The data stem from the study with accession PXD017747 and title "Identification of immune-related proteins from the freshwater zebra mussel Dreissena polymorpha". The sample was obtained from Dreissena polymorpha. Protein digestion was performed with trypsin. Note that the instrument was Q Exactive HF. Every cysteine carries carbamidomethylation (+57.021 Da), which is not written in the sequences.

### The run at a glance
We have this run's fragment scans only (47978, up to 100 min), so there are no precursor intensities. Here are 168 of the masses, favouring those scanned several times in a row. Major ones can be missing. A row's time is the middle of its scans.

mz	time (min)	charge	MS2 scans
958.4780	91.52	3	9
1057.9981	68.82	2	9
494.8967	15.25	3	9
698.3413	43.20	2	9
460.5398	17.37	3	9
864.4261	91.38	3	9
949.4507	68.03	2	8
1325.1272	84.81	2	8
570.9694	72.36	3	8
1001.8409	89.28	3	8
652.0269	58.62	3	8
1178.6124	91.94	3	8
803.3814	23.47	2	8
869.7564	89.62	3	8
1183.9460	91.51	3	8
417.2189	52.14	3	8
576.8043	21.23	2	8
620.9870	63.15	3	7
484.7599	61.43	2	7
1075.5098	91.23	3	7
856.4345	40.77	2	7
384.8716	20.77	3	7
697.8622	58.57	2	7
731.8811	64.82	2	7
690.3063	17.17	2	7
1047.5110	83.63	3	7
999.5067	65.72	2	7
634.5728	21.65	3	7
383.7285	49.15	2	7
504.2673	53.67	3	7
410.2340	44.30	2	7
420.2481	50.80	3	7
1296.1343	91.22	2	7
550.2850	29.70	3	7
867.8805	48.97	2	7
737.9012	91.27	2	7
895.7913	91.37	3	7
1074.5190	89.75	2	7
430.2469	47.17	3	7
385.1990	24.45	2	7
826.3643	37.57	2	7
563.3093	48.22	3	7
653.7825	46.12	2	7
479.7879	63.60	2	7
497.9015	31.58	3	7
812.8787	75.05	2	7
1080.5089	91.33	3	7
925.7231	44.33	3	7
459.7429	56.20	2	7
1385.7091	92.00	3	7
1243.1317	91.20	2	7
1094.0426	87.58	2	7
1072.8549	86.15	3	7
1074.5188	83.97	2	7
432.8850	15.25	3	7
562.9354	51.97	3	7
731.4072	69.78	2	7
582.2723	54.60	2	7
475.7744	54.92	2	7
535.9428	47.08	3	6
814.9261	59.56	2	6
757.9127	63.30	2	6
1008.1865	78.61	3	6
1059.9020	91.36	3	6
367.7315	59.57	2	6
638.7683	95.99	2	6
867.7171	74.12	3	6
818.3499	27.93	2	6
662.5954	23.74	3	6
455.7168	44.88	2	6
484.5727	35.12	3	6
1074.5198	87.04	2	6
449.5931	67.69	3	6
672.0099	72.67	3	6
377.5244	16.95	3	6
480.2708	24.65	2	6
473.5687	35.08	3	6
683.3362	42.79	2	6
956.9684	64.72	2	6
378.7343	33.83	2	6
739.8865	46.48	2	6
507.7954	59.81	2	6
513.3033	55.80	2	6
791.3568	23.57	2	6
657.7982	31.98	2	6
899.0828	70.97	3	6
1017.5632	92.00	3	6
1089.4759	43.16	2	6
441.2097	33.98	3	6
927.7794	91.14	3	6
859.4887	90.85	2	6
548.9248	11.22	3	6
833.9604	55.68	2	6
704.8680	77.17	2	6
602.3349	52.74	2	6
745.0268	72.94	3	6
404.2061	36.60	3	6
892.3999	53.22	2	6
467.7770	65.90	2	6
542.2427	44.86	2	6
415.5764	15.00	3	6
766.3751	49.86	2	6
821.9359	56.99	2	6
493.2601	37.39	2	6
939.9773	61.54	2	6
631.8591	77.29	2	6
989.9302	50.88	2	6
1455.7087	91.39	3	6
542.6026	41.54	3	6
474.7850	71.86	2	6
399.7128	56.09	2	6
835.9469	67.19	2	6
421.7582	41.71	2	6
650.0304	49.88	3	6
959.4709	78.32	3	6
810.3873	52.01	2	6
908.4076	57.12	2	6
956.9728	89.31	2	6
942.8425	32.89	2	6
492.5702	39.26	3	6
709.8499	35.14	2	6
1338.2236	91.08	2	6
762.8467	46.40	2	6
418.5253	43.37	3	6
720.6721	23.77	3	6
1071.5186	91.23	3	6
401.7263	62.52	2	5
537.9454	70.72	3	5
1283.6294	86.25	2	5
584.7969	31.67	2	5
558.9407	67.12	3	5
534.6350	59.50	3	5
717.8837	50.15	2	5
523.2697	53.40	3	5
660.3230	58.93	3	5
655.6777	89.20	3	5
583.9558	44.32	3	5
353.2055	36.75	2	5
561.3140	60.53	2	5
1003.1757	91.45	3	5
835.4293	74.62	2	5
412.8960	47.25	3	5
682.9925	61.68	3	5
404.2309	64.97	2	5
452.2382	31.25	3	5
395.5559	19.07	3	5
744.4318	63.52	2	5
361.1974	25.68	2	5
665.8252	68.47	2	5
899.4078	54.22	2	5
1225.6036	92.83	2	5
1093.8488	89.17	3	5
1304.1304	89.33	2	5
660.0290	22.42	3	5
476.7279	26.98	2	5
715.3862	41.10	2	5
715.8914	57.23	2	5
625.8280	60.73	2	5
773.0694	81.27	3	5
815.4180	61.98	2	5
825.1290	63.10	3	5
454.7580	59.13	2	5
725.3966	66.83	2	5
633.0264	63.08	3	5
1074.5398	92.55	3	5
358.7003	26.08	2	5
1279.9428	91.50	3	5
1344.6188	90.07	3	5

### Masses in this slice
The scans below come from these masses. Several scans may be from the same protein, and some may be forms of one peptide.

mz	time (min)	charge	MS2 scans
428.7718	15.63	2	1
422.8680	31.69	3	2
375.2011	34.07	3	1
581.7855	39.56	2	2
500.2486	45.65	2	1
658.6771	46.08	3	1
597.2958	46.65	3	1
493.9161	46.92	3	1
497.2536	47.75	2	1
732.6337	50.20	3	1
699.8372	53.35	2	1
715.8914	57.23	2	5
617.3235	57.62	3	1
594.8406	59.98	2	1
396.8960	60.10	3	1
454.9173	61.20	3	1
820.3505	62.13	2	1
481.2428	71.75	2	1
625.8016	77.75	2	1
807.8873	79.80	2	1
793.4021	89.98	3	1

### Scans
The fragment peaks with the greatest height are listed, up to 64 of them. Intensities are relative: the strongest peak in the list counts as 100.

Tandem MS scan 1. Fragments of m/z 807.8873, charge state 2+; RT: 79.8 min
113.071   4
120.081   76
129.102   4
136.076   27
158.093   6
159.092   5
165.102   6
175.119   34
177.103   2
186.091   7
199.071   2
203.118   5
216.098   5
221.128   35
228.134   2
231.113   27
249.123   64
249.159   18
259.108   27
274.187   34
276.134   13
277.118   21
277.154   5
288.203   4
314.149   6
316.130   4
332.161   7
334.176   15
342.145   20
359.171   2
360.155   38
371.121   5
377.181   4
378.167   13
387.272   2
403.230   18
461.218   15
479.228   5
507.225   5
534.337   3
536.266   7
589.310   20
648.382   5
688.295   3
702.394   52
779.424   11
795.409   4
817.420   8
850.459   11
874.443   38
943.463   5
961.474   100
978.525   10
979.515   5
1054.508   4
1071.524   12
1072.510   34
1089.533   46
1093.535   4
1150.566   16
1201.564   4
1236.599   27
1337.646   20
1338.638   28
Explained peaks: 120.081 imm. F, 175.119 y1, 1338.638 y12, 136.076 imm. Y, 249.159 a2, 1150.566 y10, 334.176 b3, 779.424 y6, 850.459 y7, 978.525 y8, 158.093 y1-NH3, 648.382 y5, 277.154 b2, 1093.535 y9, 288.203 y2, 534.337 y4, 387.272 y3
Hits:
1. LYGMGDQAMNFVLR (90%)
Looks chimeric with: EFTFQSGDLWEVR/2 at m/z 807.38, with 274.187 y2, 277.118 b2, 378.167 b3, 403.230 y3, 589.310 y4, 702.394 y5, 817.420 y6, 874.443 y7, 961.474 y8, 1089.533 y9, 1236.599 y10, 1337.646 y11

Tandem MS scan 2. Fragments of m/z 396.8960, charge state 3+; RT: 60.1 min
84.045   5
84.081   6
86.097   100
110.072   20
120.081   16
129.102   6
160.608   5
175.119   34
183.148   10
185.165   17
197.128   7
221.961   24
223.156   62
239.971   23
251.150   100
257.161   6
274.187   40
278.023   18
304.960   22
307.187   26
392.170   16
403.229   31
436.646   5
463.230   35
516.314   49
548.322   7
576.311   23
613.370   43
Explained peaks: 86.097 imm. L/I, 251.150 b2, 223.156 a2, 516.314 y4, 613.370 y5, 274.187 y2, 463.230 b4, 175.119 y1, 403.229 y3, 307.187 y5²⁺, 576.311 b5, 110.072 imm. H, 548.322 a5, 257.161 y2-NH3, 84.045 imm. E-H2O
Hits:
1. HLPDLPLEVR (99%)

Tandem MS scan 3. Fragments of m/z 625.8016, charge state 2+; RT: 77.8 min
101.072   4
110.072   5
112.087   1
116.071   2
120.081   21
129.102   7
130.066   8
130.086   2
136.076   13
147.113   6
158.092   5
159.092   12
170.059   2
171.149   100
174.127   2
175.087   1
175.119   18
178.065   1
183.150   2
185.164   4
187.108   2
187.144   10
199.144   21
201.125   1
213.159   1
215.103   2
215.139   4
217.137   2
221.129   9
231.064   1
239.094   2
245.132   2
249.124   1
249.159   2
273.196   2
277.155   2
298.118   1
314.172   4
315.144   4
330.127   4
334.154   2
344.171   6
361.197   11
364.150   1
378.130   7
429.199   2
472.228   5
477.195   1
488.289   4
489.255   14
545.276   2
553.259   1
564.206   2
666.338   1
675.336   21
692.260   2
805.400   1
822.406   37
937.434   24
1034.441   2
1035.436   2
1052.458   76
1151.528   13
Explained peaks: 171.149 a2, 1052.458 y7, 822.406 y5, 937.434 y6, 199.144 b2, 675.336 y4, 120.081 imm. F, 175.119 y1, 489.255 y3, 1151.528 y8, 159.092 imm. W, 361.197 y2, 378.130 internal DDF, 344.171 y2-NH3, 158.092 y1-NH3, 472.228 y3-NH3, 330.127 internal VDD, 315.144 internal WQ, 101.072 imm. Q, 314.172 b3, 564.206 internal DDFW, 1035.436 y7-NH3, 187.108 internal VD-CO, 215.103 internal VD, 429.199 b4, 334.154 internal FW, 1034.441 y7-H2O, 477.195 internal VDDF, 112.087 imm. R-NH3
Hits:
1. VVDDFWQWR (99%)

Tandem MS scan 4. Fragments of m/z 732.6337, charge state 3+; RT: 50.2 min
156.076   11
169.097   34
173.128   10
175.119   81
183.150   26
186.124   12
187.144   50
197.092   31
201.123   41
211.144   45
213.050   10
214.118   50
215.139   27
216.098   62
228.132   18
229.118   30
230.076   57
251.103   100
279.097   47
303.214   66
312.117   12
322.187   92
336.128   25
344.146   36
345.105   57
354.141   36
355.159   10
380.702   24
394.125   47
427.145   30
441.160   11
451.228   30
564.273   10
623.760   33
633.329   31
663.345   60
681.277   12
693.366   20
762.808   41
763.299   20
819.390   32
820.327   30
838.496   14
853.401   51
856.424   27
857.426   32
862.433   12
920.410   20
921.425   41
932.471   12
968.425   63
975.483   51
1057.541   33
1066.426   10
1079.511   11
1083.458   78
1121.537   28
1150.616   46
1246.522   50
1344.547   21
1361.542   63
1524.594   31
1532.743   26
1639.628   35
Explained peaks: 322.187 y2, 175.119 y1, 1083.458 y8, 968.425 y7, 1361.542 y10, 345.105 internal NDD, 853.401 y6, 1246.522 y9, 214.118 b2, 394.125 internal DYD, 762.808 y11²⁺, 344.146 internal DDI, 1639.628 y12, 623.760 y9²⁺, 197.092 b2-NH3, 1524.594 y11, 820.327 y12²⁺, 427.145 b4-NH3, 451.228 y3, 693.366 y5, 312.117 b3-NH3, 681.277 y10²⁺, 186.124 a2, 1066.426 y8-NH3
Hits:
1. VNDDIDYDYDDCNKEFR (99%)
Looks chimeric with: TDHPLVPISCVNEVTNDKR/3 at m/z 732.04, with 303.214 y2, 354.141 b3, 564.273 b5, 633.329 y5, 663.345 b6, 975.483 y8

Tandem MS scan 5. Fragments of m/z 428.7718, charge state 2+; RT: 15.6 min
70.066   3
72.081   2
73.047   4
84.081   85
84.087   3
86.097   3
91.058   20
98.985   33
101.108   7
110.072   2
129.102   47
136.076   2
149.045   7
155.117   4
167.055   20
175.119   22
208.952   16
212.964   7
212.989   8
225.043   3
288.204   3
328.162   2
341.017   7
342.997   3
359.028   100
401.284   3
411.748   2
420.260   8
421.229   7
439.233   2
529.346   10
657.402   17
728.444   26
Explained peaks: 84.081 imm. K-NH3, 728.444 y6, 175.119 y1, 657.402 y5, 529.346 y4, 420.260 p-NH3²⁺, 101.108 a1, 288.204 y2, 401.284 y3, 86.097 imm. L/I, 328.162 internal AQQ, 439.233 b4-NH3
Hits:
1. KAQQLIR (99%)

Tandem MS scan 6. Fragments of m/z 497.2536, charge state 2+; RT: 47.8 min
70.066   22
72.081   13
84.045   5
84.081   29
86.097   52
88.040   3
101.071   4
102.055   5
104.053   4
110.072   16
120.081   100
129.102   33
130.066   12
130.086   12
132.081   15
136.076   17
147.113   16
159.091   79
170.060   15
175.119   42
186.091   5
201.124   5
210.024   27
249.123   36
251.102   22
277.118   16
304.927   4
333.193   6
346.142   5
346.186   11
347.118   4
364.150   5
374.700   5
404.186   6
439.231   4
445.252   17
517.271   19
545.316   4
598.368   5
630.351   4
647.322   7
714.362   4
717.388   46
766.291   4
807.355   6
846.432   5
Explained peaks: 120.081 imm. F, 86.097 imm. L/I, 717.388 y6, 175.119 y1, 249.123 a2, 517.271 y4, 277.118 b2, 404.186 y3, 346.142 b3-H2O, 201.124 internal SI, 102.055 imm. E, 846.432 y7, 364.150 b3, 84.045 imm. E-H2O, 630.351 y5, 88.040 imm. D
Hits:
1. FESIINDR (99%)

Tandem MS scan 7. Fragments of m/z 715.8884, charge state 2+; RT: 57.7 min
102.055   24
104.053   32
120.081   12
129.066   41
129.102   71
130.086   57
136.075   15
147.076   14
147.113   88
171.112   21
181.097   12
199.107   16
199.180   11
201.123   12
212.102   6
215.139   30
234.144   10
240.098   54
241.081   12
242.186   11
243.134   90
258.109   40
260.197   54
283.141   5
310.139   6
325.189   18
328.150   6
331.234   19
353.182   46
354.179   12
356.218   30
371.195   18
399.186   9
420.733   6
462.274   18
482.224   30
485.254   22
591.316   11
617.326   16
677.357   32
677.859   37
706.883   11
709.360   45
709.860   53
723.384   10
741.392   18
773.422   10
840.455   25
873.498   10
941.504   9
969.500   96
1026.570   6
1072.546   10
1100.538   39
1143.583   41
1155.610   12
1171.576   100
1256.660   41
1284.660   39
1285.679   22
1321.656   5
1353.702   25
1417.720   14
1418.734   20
Explained peaks: 1171.576 b10, 969.500 b8, 243.134 internal EL, 147.113 y1, 129.102 y1-H2O, 130.086 y1-NH3, 260.197 y2, 1256.660 a11, 1143.583 a10, 1100.538 b9, 1284.660 b11, 104.053 imm. M, 215.139 internal EL-CO, 840.455 b7, 102.055 a1, 485.254 b8²⁺, 331.234 y3, 741.392 b6, 371.195 b6²⁺, 462.274 y4, 201.123 a2, 706.883 p-H2O²⁺, 242.186 y2-H2O, 591.316 y5, 1072.546 a9, 723.384 b6-H2O, 941.504 a8, 420.733 b7²⁺
Hits:
1. EVNRELVEMALK (75%)
2. other (25%)

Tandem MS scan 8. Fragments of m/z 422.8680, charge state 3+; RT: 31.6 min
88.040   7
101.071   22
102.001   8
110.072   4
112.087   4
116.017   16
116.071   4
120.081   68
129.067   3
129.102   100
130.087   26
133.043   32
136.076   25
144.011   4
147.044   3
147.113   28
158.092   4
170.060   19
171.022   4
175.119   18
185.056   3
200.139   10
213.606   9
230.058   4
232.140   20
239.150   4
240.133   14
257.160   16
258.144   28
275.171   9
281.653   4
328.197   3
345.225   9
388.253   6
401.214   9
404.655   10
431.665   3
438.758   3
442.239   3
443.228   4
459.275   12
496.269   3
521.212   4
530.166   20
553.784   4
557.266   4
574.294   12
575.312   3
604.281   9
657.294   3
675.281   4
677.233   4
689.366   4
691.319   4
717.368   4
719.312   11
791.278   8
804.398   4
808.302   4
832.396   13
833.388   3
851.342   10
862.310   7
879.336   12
Explained peaks: 129.102 y1-H2O, 120.081 imm. F, 133.043 a1, 147.113 y1, 258.144 y2-NH3, 130.087 y1-NH3, 101.071 imm. Q, 530.166 b4-NH3, 257.160 y2-H2O, 879.336 b7, 851.342 a7, 404.655 b6²⁺, 275.171 y2, 791.278 b6-NH3, 88.040 imm. D, 862.310 b7-NH3, 388.253 y3, 677.233 b5-NH3, 553.784 y9²⁺, 112.087 imm. R-NH3, 808.302 b6, 496.269 y8²⁺, 431.665 b7-NH3²⁺, 438.758 y7²⁺
Hits:
1. CDDRFNALQK (99%)

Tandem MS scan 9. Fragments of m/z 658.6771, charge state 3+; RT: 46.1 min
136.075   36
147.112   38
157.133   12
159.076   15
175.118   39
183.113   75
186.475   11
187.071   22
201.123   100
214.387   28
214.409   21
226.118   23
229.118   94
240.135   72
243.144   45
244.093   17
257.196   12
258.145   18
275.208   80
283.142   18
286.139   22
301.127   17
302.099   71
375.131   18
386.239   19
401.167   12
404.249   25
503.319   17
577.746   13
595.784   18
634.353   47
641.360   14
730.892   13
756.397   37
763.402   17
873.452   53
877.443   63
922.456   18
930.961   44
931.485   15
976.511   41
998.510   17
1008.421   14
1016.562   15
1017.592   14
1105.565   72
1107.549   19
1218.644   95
Explained peaks: 201.123 a2, 1218.644 y10, 229.118 b2, 275.208 y2, 1105.565 y9, 302.099 internal DGE, 877.443 y7, 873.452 y15²⁺, 634.353 y5, 243.144 internal NK, 930.961 y16²⁺, 976.511 y8, 147.112 y1, 756.397 b7, 404.249 y3, 187.071 internal GE, 286.139 b3, 386.239 y3-H2O, 375.131 internal NEM, 922.456 y16-NH3²⁺, 258.145 a3, 998.510 b9, 763.402 y6, 244.093 internal NE, 503.319 y4, 159.076 internal GE-CO, 730.892 y12²⁺, 401.167 internal DGEV, 257.196 y2-H2O
Hits:
1. LDGEVNKLEVNEMVEKK (99%)

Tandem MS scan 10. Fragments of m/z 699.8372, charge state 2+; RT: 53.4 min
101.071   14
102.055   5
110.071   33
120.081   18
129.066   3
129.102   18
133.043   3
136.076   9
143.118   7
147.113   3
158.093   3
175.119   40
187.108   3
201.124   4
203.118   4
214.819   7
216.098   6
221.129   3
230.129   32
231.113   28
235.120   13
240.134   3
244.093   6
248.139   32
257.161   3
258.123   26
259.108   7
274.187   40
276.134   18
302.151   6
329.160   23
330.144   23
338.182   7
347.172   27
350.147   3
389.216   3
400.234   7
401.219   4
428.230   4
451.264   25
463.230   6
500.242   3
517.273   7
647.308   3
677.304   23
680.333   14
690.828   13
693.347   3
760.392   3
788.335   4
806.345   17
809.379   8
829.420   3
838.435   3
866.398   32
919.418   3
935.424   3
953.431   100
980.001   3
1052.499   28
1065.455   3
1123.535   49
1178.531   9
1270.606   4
Explained peaks: 953.431 y8, 1123.535 y10, 175.119 y1, 248.139 a2, 866.398 y7, 1052.499 y9, 347.172 b3, 258.123 b2-H2O, 451.264 y3, 330.144 b3-NH3, 329.160 b3-H2O, 276.134 b2, 120.081 imm. F, 101.071 a1, 680.333 y5, 690.828 p-H2O²⁺, 136.076 imm. Y, 809.379 y6, 338.182 y2, 259.108 b2-NH3, 244.093 internal EN, 216.098 internal EN-CO, 102.055 imm. E, 428.230 b4-H2O, 1270.606 y11, 158.093 y1-NH3, 187.108 internal VS, 935.424 y8-H2O
Hits:
1. QFAVSGENDLYR (99%)

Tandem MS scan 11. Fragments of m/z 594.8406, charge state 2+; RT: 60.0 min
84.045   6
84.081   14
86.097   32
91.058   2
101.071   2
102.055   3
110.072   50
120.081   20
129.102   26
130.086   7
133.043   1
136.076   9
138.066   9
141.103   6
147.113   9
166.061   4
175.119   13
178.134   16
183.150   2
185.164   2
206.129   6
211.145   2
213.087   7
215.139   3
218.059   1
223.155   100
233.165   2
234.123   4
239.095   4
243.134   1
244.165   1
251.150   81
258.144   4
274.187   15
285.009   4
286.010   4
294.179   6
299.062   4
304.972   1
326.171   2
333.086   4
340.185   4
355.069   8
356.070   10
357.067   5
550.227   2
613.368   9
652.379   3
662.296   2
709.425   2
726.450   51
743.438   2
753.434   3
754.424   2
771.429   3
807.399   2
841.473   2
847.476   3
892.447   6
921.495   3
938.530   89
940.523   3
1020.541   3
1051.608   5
The same neutral mass as scan 2, in a different charge state and at about the same time. Shared peaks include scan 2's b2, y1, y2 and y5.
Explained peaks: 223.155 a2, 938.530 y8, 251.150 b2, 726.450 y6, 110.072 imm. H, 86.097 imm. L/I, 274.187 y2, 175.119 y1, 613.368 y5, 213.087 internal PD, 84.045 imm. E-H2O, 1051.608 y9, 340.185 internal PLE, 921.495 y8-NH3, 102.055 imm. E, 215.139 internal LE-CO, 211.145 internal LP, 841.473 y7, 326.171 internal LPD, 183.150 internal LP-CO, 709.425 y6-NH3, 243.134 internal LE
Hits:
1. HLPDLPLEVR (99%)

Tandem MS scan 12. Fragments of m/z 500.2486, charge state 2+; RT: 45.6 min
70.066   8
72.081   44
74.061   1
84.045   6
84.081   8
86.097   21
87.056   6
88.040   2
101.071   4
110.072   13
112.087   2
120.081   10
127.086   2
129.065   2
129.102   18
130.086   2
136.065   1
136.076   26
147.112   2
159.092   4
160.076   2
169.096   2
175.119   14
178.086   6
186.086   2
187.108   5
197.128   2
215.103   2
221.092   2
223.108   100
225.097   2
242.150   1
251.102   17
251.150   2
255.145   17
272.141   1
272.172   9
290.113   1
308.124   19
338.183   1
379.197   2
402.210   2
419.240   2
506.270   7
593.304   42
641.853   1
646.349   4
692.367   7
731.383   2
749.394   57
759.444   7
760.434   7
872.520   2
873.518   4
Explained peaks: 223.108 a2, 749.394 y7, 72.081 imm. V, 593.304 y5, 136.076 imm. Y, 308.124 b3, 255.145 y2-NH3, 251.102 b2, 175.119 y1, 120.081 imm. F, 272.172 y2, 70.066 imm. P, 506.270 y4, 692.367 y6, 187.108 internal VS, 402.210 y3-NH3, 221.092 internal YG, 169.096 internal VS-H2O, 419.240 y3, 112.087 imm. R-NH3, 731.383 y7-H2O, 290.113 b3-H2O
Hits:
1. SYGVSSFPR (99%)

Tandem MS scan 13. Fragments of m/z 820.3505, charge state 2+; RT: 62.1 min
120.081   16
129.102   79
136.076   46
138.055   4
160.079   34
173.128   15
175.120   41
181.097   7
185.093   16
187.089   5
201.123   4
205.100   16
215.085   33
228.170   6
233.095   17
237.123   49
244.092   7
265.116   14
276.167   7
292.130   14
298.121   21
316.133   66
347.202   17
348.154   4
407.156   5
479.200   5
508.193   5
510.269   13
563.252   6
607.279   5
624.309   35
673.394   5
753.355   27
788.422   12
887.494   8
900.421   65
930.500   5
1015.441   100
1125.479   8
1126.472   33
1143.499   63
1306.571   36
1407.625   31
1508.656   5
Explained peaks: 1015.441 y8, 316.133 b3-H2O, 900.421 y7, 1143.499 y9, 237.123 internal TY-CO, 136.076 imm. Y, 175.120 y1, 1306.571 y10, 624.309 y5, 215.085 b2-H2O, 1126.472 y9-NH3, 1407.625 y11, 753.355 y6, 233.095 b2, 347.202 y3, 205.100 a2, 120.081 imm. F, 292.130 internal YQ, 265.116 internal TY, 510.269 y4, 1125.479 y9-H2O, 244.092 internal QD, 276.167 y2, 563.252 y9-H2O²⁺, 1508.656 y12, 479.200 b4-H2O, 407.156 internal YQD, 607.279 y5-NH3
Hits:
1. MTTYQDFENYATR (90%)

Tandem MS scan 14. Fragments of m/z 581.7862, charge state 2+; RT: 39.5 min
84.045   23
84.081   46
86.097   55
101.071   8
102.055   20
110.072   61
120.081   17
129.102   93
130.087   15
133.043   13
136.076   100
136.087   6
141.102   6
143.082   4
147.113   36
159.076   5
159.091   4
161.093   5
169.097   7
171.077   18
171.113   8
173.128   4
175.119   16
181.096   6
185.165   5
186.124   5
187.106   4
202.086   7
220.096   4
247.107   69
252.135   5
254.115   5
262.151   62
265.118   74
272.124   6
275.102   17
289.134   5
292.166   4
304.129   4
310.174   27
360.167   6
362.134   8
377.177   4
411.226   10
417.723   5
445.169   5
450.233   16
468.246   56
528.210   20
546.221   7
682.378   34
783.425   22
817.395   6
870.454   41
Explained peaks: 136.076 imm. Y, 129.102 y1-H2O, 265.118 a2, 468.246 y4, 86.097 imm. L/I, 84.081 imm. K-NH3, 870.454 y8, 147.113 y1, 682.378 y6, 310.174 y2, 84.045 imm. E-H2O, 783.425 y7, 102.055 a1, 275.102 b2-H2O, 450.233 y4-H2O, 130.087 y1-NH3, 411.226 y3, 362.134 b3-H2O, 171.113 internal IG, 159.076 internal GT, 292.166 y2-H2O
Hits:
1. EYSTTIGTYK (99%)

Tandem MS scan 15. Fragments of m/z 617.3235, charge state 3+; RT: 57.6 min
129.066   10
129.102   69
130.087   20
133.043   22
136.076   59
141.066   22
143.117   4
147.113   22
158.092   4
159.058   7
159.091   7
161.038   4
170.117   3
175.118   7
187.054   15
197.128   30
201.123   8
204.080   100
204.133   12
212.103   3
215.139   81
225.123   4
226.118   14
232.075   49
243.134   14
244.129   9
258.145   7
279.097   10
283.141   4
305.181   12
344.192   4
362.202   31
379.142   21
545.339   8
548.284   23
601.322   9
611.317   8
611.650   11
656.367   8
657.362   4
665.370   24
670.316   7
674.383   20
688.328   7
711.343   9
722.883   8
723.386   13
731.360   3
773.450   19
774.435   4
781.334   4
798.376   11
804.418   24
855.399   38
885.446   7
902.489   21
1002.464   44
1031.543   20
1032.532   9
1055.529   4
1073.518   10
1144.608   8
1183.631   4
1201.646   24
Explained peaks: 215.139 a2, 129.102 y1-H2O, 136.076 imm. Y, 804.418 y13²⁺, 665.370 y11²⁺, 1201.646 y10, 147.113 y1, 902.489 y7, 130.087 y1-NH3, 674.383 y5, 1031.543 y8, 773.450 y6, 243.134 b2, 723.386 y12²⁺ 13C, 611.650 p-NH3³⁺, 601.322 y10²⁺, 545.339 y4, 722.883 y12²⁺, 611.317 p-H2O³⁺, 656.367 y5-H2O, 1144.608 y9, 258.145 y2-H2O, 688.328 b6-H2O, 1183.631 y10-H2O, 225.123 b2-H2O, 657.362 y5-NH3, 731.360 b12²⁺
Hits:
1. EIYDKGLEEVERIEK (99%)
Looks chimeric with: CAFGSYWGTGK/2 at m/z 617.27, with 204.133 y2, 232.075 b2, 305.181 y3, 362.202 y4, 379.142 b3, 548.284 y5, 711.343 y6, 798.376 y7, 855.399 y8, 1002.464 y9

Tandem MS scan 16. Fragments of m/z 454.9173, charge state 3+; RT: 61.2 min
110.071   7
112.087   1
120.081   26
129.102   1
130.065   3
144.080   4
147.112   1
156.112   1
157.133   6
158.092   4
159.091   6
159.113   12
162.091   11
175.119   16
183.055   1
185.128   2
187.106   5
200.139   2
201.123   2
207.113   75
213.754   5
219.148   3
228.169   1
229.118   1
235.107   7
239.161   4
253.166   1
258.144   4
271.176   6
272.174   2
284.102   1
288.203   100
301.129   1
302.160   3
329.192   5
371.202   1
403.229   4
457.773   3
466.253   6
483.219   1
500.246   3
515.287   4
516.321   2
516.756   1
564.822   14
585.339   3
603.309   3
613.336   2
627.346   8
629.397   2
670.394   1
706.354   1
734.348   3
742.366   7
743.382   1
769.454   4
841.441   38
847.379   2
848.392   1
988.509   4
Explained peaks: 288.203 y2, 207.113 a2, 120.081 imm. F, 175.119 y1, 564.822 y9²⁺, 235.107 b2, 271.176 y2-NH3, 403.229 y3, 158.092 y1-NH3, 515.287 y8²⁺, 500.246 internal VDRE, 457.773 y7²⁺, 734.348 b6, 201.123 internal ID-CO, 629.397 y5, 229.118 internal ID, 371.202 internal VDR, 112.087 imm. R-NH3, 706.354 a6
Hits:
1. SFVDREIIDIR (99%)

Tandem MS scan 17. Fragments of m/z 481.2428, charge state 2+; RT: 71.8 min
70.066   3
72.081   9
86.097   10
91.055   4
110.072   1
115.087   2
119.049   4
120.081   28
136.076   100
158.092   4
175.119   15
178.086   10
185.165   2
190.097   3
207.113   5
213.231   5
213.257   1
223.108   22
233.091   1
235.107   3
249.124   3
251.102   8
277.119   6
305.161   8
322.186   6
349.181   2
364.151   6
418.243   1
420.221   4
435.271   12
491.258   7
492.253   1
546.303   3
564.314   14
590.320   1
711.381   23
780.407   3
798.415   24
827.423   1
Explained peaks: 136.076 imm. Y, 120.081 imm. F, 798.415 y6, 711.381 y5, 223.108 a2, 175.119 y1, 564.314 y4, 435.271 y3, 86.097 imm. L/I, 305.161 y2-NH3, 251.102 b2, 277.119 internal FE, 364.151 internal SFE, 322.186 y2, 207.113 internal SF-CO, 158.092 y1-NH3, 780.407 y6-H2O, 235.107 internal SF, 249.124 internal FE-CO, 546.303 y4-H2O, 233.091 b2-H2O, 418.243 y3-NH3
Hits:
1. YSFEIFR (99%)

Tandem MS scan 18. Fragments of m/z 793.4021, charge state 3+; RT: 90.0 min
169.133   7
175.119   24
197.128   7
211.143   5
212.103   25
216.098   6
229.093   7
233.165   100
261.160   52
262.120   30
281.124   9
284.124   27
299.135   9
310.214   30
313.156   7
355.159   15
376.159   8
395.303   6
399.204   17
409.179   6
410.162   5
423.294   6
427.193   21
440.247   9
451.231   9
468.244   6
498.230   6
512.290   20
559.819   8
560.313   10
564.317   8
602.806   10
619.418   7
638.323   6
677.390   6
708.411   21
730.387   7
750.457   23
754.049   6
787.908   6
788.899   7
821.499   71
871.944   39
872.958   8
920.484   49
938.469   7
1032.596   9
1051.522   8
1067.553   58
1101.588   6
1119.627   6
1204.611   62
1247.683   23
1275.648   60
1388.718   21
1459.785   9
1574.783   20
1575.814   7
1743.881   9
Explained peaks: 233.165 a2, 1204.611 y9, 1275.648 y10, 1067.553 y8, 261.160 b2, 920.484 y7, 871.944 y15²⁺, 262.120 internal FN, 284.124 internal PAD, 212.103 internal NP, 175.119 y1, 1388.718 y11, 1574.783 y13, 355.159 internal PADA, 602.806 y9²⁺, 1459.785 y12, 451.231 y3, 564.317 y4, 376.159 internal FNN, 730.387 y12²⁺, 229.093 internal NN, 638.323 y10²⁺, 787.908 y13²⁺, 468.244 internal PADAL, 677.390 y5
Hits:
1. FLFNNPADALAHFNEIIFER (99%)

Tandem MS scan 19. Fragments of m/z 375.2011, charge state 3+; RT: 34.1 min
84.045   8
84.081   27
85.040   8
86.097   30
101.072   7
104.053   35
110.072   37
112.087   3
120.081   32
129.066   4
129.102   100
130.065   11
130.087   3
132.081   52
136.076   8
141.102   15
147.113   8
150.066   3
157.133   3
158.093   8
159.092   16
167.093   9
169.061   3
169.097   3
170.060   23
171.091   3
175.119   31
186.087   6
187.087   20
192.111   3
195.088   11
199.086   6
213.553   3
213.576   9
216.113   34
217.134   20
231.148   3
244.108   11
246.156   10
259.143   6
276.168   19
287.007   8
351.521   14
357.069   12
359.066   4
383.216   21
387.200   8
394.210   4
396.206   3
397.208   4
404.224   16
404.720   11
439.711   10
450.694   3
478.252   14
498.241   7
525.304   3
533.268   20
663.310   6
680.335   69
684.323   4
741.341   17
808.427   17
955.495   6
Explained peaks: 680.335 y5, 120.081 imm. F, 175.119 y1, 84.081 imm. K-NH3, 533.268 y4, 276.168 y2, 808.427 y6, 404.224 y3, 141.102 a2, 478.252 y7²⁺, 351.521 y8³⁺, 404.720 y6²⁺, 84.045 imm. E-H2O, 158.093 y1-NH3, 387.200 y3-NH3, 101.072 imm. Q, 955.495 y7, 259.143 y2-NH3, 663.310 y5-NH3, 396.206 y6-NH3²⁺, 112.087 imm. R-NH3, 169.097 b2
Hits:
1. APFKFEQTR (99%)

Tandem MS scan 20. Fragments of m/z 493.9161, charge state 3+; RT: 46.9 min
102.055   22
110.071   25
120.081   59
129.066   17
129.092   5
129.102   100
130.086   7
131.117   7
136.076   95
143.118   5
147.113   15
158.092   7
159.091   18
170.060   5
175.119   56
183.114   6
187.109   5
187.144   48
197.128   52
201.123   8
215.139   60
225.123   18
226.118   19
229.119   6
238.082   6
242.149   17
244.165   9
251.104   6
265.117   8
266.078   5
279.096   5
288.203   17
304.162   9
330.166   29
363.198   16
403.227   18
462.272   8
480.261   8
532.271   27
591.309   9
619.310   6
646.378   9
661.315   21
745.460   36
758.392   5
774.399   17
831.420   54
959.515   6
Relative to scan 15, this peptide measures about 370.22 Da lighter. Moved by the same mass: scan 15's y4 to 175.119 (y1 here), y5 to 304.162 (y2 here), y6 to 403.227 (y3 here), y7 to 532.271 (y4 here), y8 to 661.315 (y5 here).
Explained peaks: 136.076 imm. Y, 215.139 a2, 175.119 y1, 831.420 y7, 532.271 y4, 102.055 a1, 661.315 y5, 403.227 y3, 225.123 b2-H2O, 774.399 y6, 304.162 y2, 480.261 y8²⁺, 201.123 internal EV-CO, 158.092 y1-NH3, 229.119 internal EV, 959.515 y8, 619.310 y10²⁺, 251.104 internal YD-CO, 279.096 internal YD
Hits:
1. EIYDKGLEEVER (99%)

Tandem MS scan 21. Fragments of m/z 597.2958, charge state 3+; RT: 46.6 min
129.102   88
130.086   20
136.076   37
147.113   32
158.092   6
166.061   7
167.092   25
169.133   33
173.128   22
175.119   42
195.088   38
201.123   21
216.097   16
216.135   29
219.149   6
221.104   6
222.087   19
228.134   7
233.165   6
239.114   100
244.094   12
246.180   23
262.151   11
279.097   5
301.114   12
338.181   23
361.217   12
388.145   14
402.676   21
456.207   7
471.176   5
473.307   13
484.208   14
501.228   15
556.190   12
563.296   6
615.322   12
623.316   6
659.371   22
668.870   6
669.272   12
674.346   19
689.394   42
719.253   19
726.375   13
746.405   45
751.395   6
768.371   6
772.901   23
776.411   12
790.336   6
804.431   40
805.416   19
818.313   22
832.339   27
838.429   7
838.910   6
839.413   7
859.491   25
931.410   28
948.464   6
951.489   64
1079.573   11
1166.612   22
Explained peaks: 129.102 y1-H2O, 746.405 y7, 136.076 imm. Y, 147.113 y1, 931.410 b8, 832.339 b7, 859.491 y8, 246.180 y2, 659.371 y6, 173.128 a2, 201.123 b2, 130.086 y1-NH3, 388.145 internal SGEN, 473.307 y4, 669.272 b6, 301.114 internal GEN, 839.413 y15²⁺ 13C, 838.910 y15²⁺
Hits:
1. ISCNHGYVLSGENIVK (90%)

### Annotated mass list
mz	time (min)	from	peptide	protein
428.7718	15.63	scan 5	KAQQLIR	DUF885 domain-containing protein (A0A9D4G8J4)
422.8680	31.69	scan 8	CDDRFNALQK	Fibrinogen C-terminal domain-containing protein (A0A9D4RJ26)
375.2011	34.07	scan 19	APFKFEQTR	Uncharacterized protein (A0A9D4BRQ3)
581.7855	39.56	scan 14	EYSTTIGTYK	DUF885 domain-containing protein (A0A9D4G8J4)
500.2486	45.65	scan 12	SYGVSSFPR	DUF885 domain-containing protein (A0A9D4G8J4)
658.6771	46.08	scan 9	LDGEVNKLEVNEMVEKK	Fibrinogen C-terminal domain-containing protein (A0A9D4RJ26)
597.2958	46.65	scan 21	ISCNHGYVLSGENIVK	Fibrinogen C-terminal domain-containing protein (A0A9D4RJ26)
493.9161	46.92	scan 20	EIYDKGLEEVER	DUF885 domain-containing protein (A0A9D4G8J4)
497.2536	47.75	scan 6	FESIINDR	DUF885 domain-containing protein (A0A9D4G8J4)
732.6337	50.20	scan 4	VNDDIDYDYDDCNKEFR	Uncharacterized protein (A0A9D4BRQ3)
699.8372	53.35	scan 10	QFAVSGENDLYR	Fibrinogen C-terminal domain-containing protein (A0A9D4RJ26)
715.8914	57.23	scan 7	EVNRELVEMALK (uncertain)	-
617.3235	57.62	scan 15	EIYDKGLEEVERIEK	DUF885 domain-containing protein (A0A9D4G8J4)
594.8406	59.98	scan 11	HLPDLPLEVR	DUF885 domain-containing protein (A0A9D4G8J4)
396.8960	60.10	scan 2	HLPDLPLEVR	DUF885 domain-containing protein (A0A9D4G8J4)
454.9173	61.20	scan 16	SFVDREIIDIR	Fibrinogen C-terminal domain-containing protein (A0A9D4RJ26)
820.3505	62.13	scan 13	MTTYQDFENYATR	DUF885 domain-containing protein (A0A9D4G8J4)
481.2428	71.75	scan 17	YSFEIFR	DUF885 domain-containing protein (A0A9D4G8J4)
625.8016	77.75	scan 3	VVDDFWQWR	DUF885 domain-containing protein (A0A9D4G8J4)
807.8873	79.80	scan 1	LYGMGDQAMNFVLR	DUF885 domain-containing protein (A0A9D4G8J4)
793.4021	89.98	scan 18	FLFNNPADALAHFNEIIFER	DUF885 domain-containing protein (A0A9D4G8J4)

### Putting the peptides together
- Scans 1, 2, 3, 5, 6, 11, 12, 13, 14, 15, 17, 18 and 20: 12 peptides of DUF885 domain-containing protein (DPMN_139419, A0A9D4G8J4). These scans cover residues 29-37, 71-77, 138-164, 254-262, 337-344, 483-489, 611-620, 849-863, 893-912 and 923-932 of its 1042 residues.
- Scans 4 and 19: 2 peptides of Uncharacterized protein (DPMN_080155, A0A9D4BRQ3). These scans cover residues 24-32 and 181-197 of its 748 residues.
- Scans 8, 9, 10, 16 and 21: 5 peptides of Fibrinogen C-terminal domain-containing protein (DPMN_032593, A0A9D4RJ26). These scans cover residues 40-50, 138-147, 205-221, 357-372 and 605-616 of its 709 residues.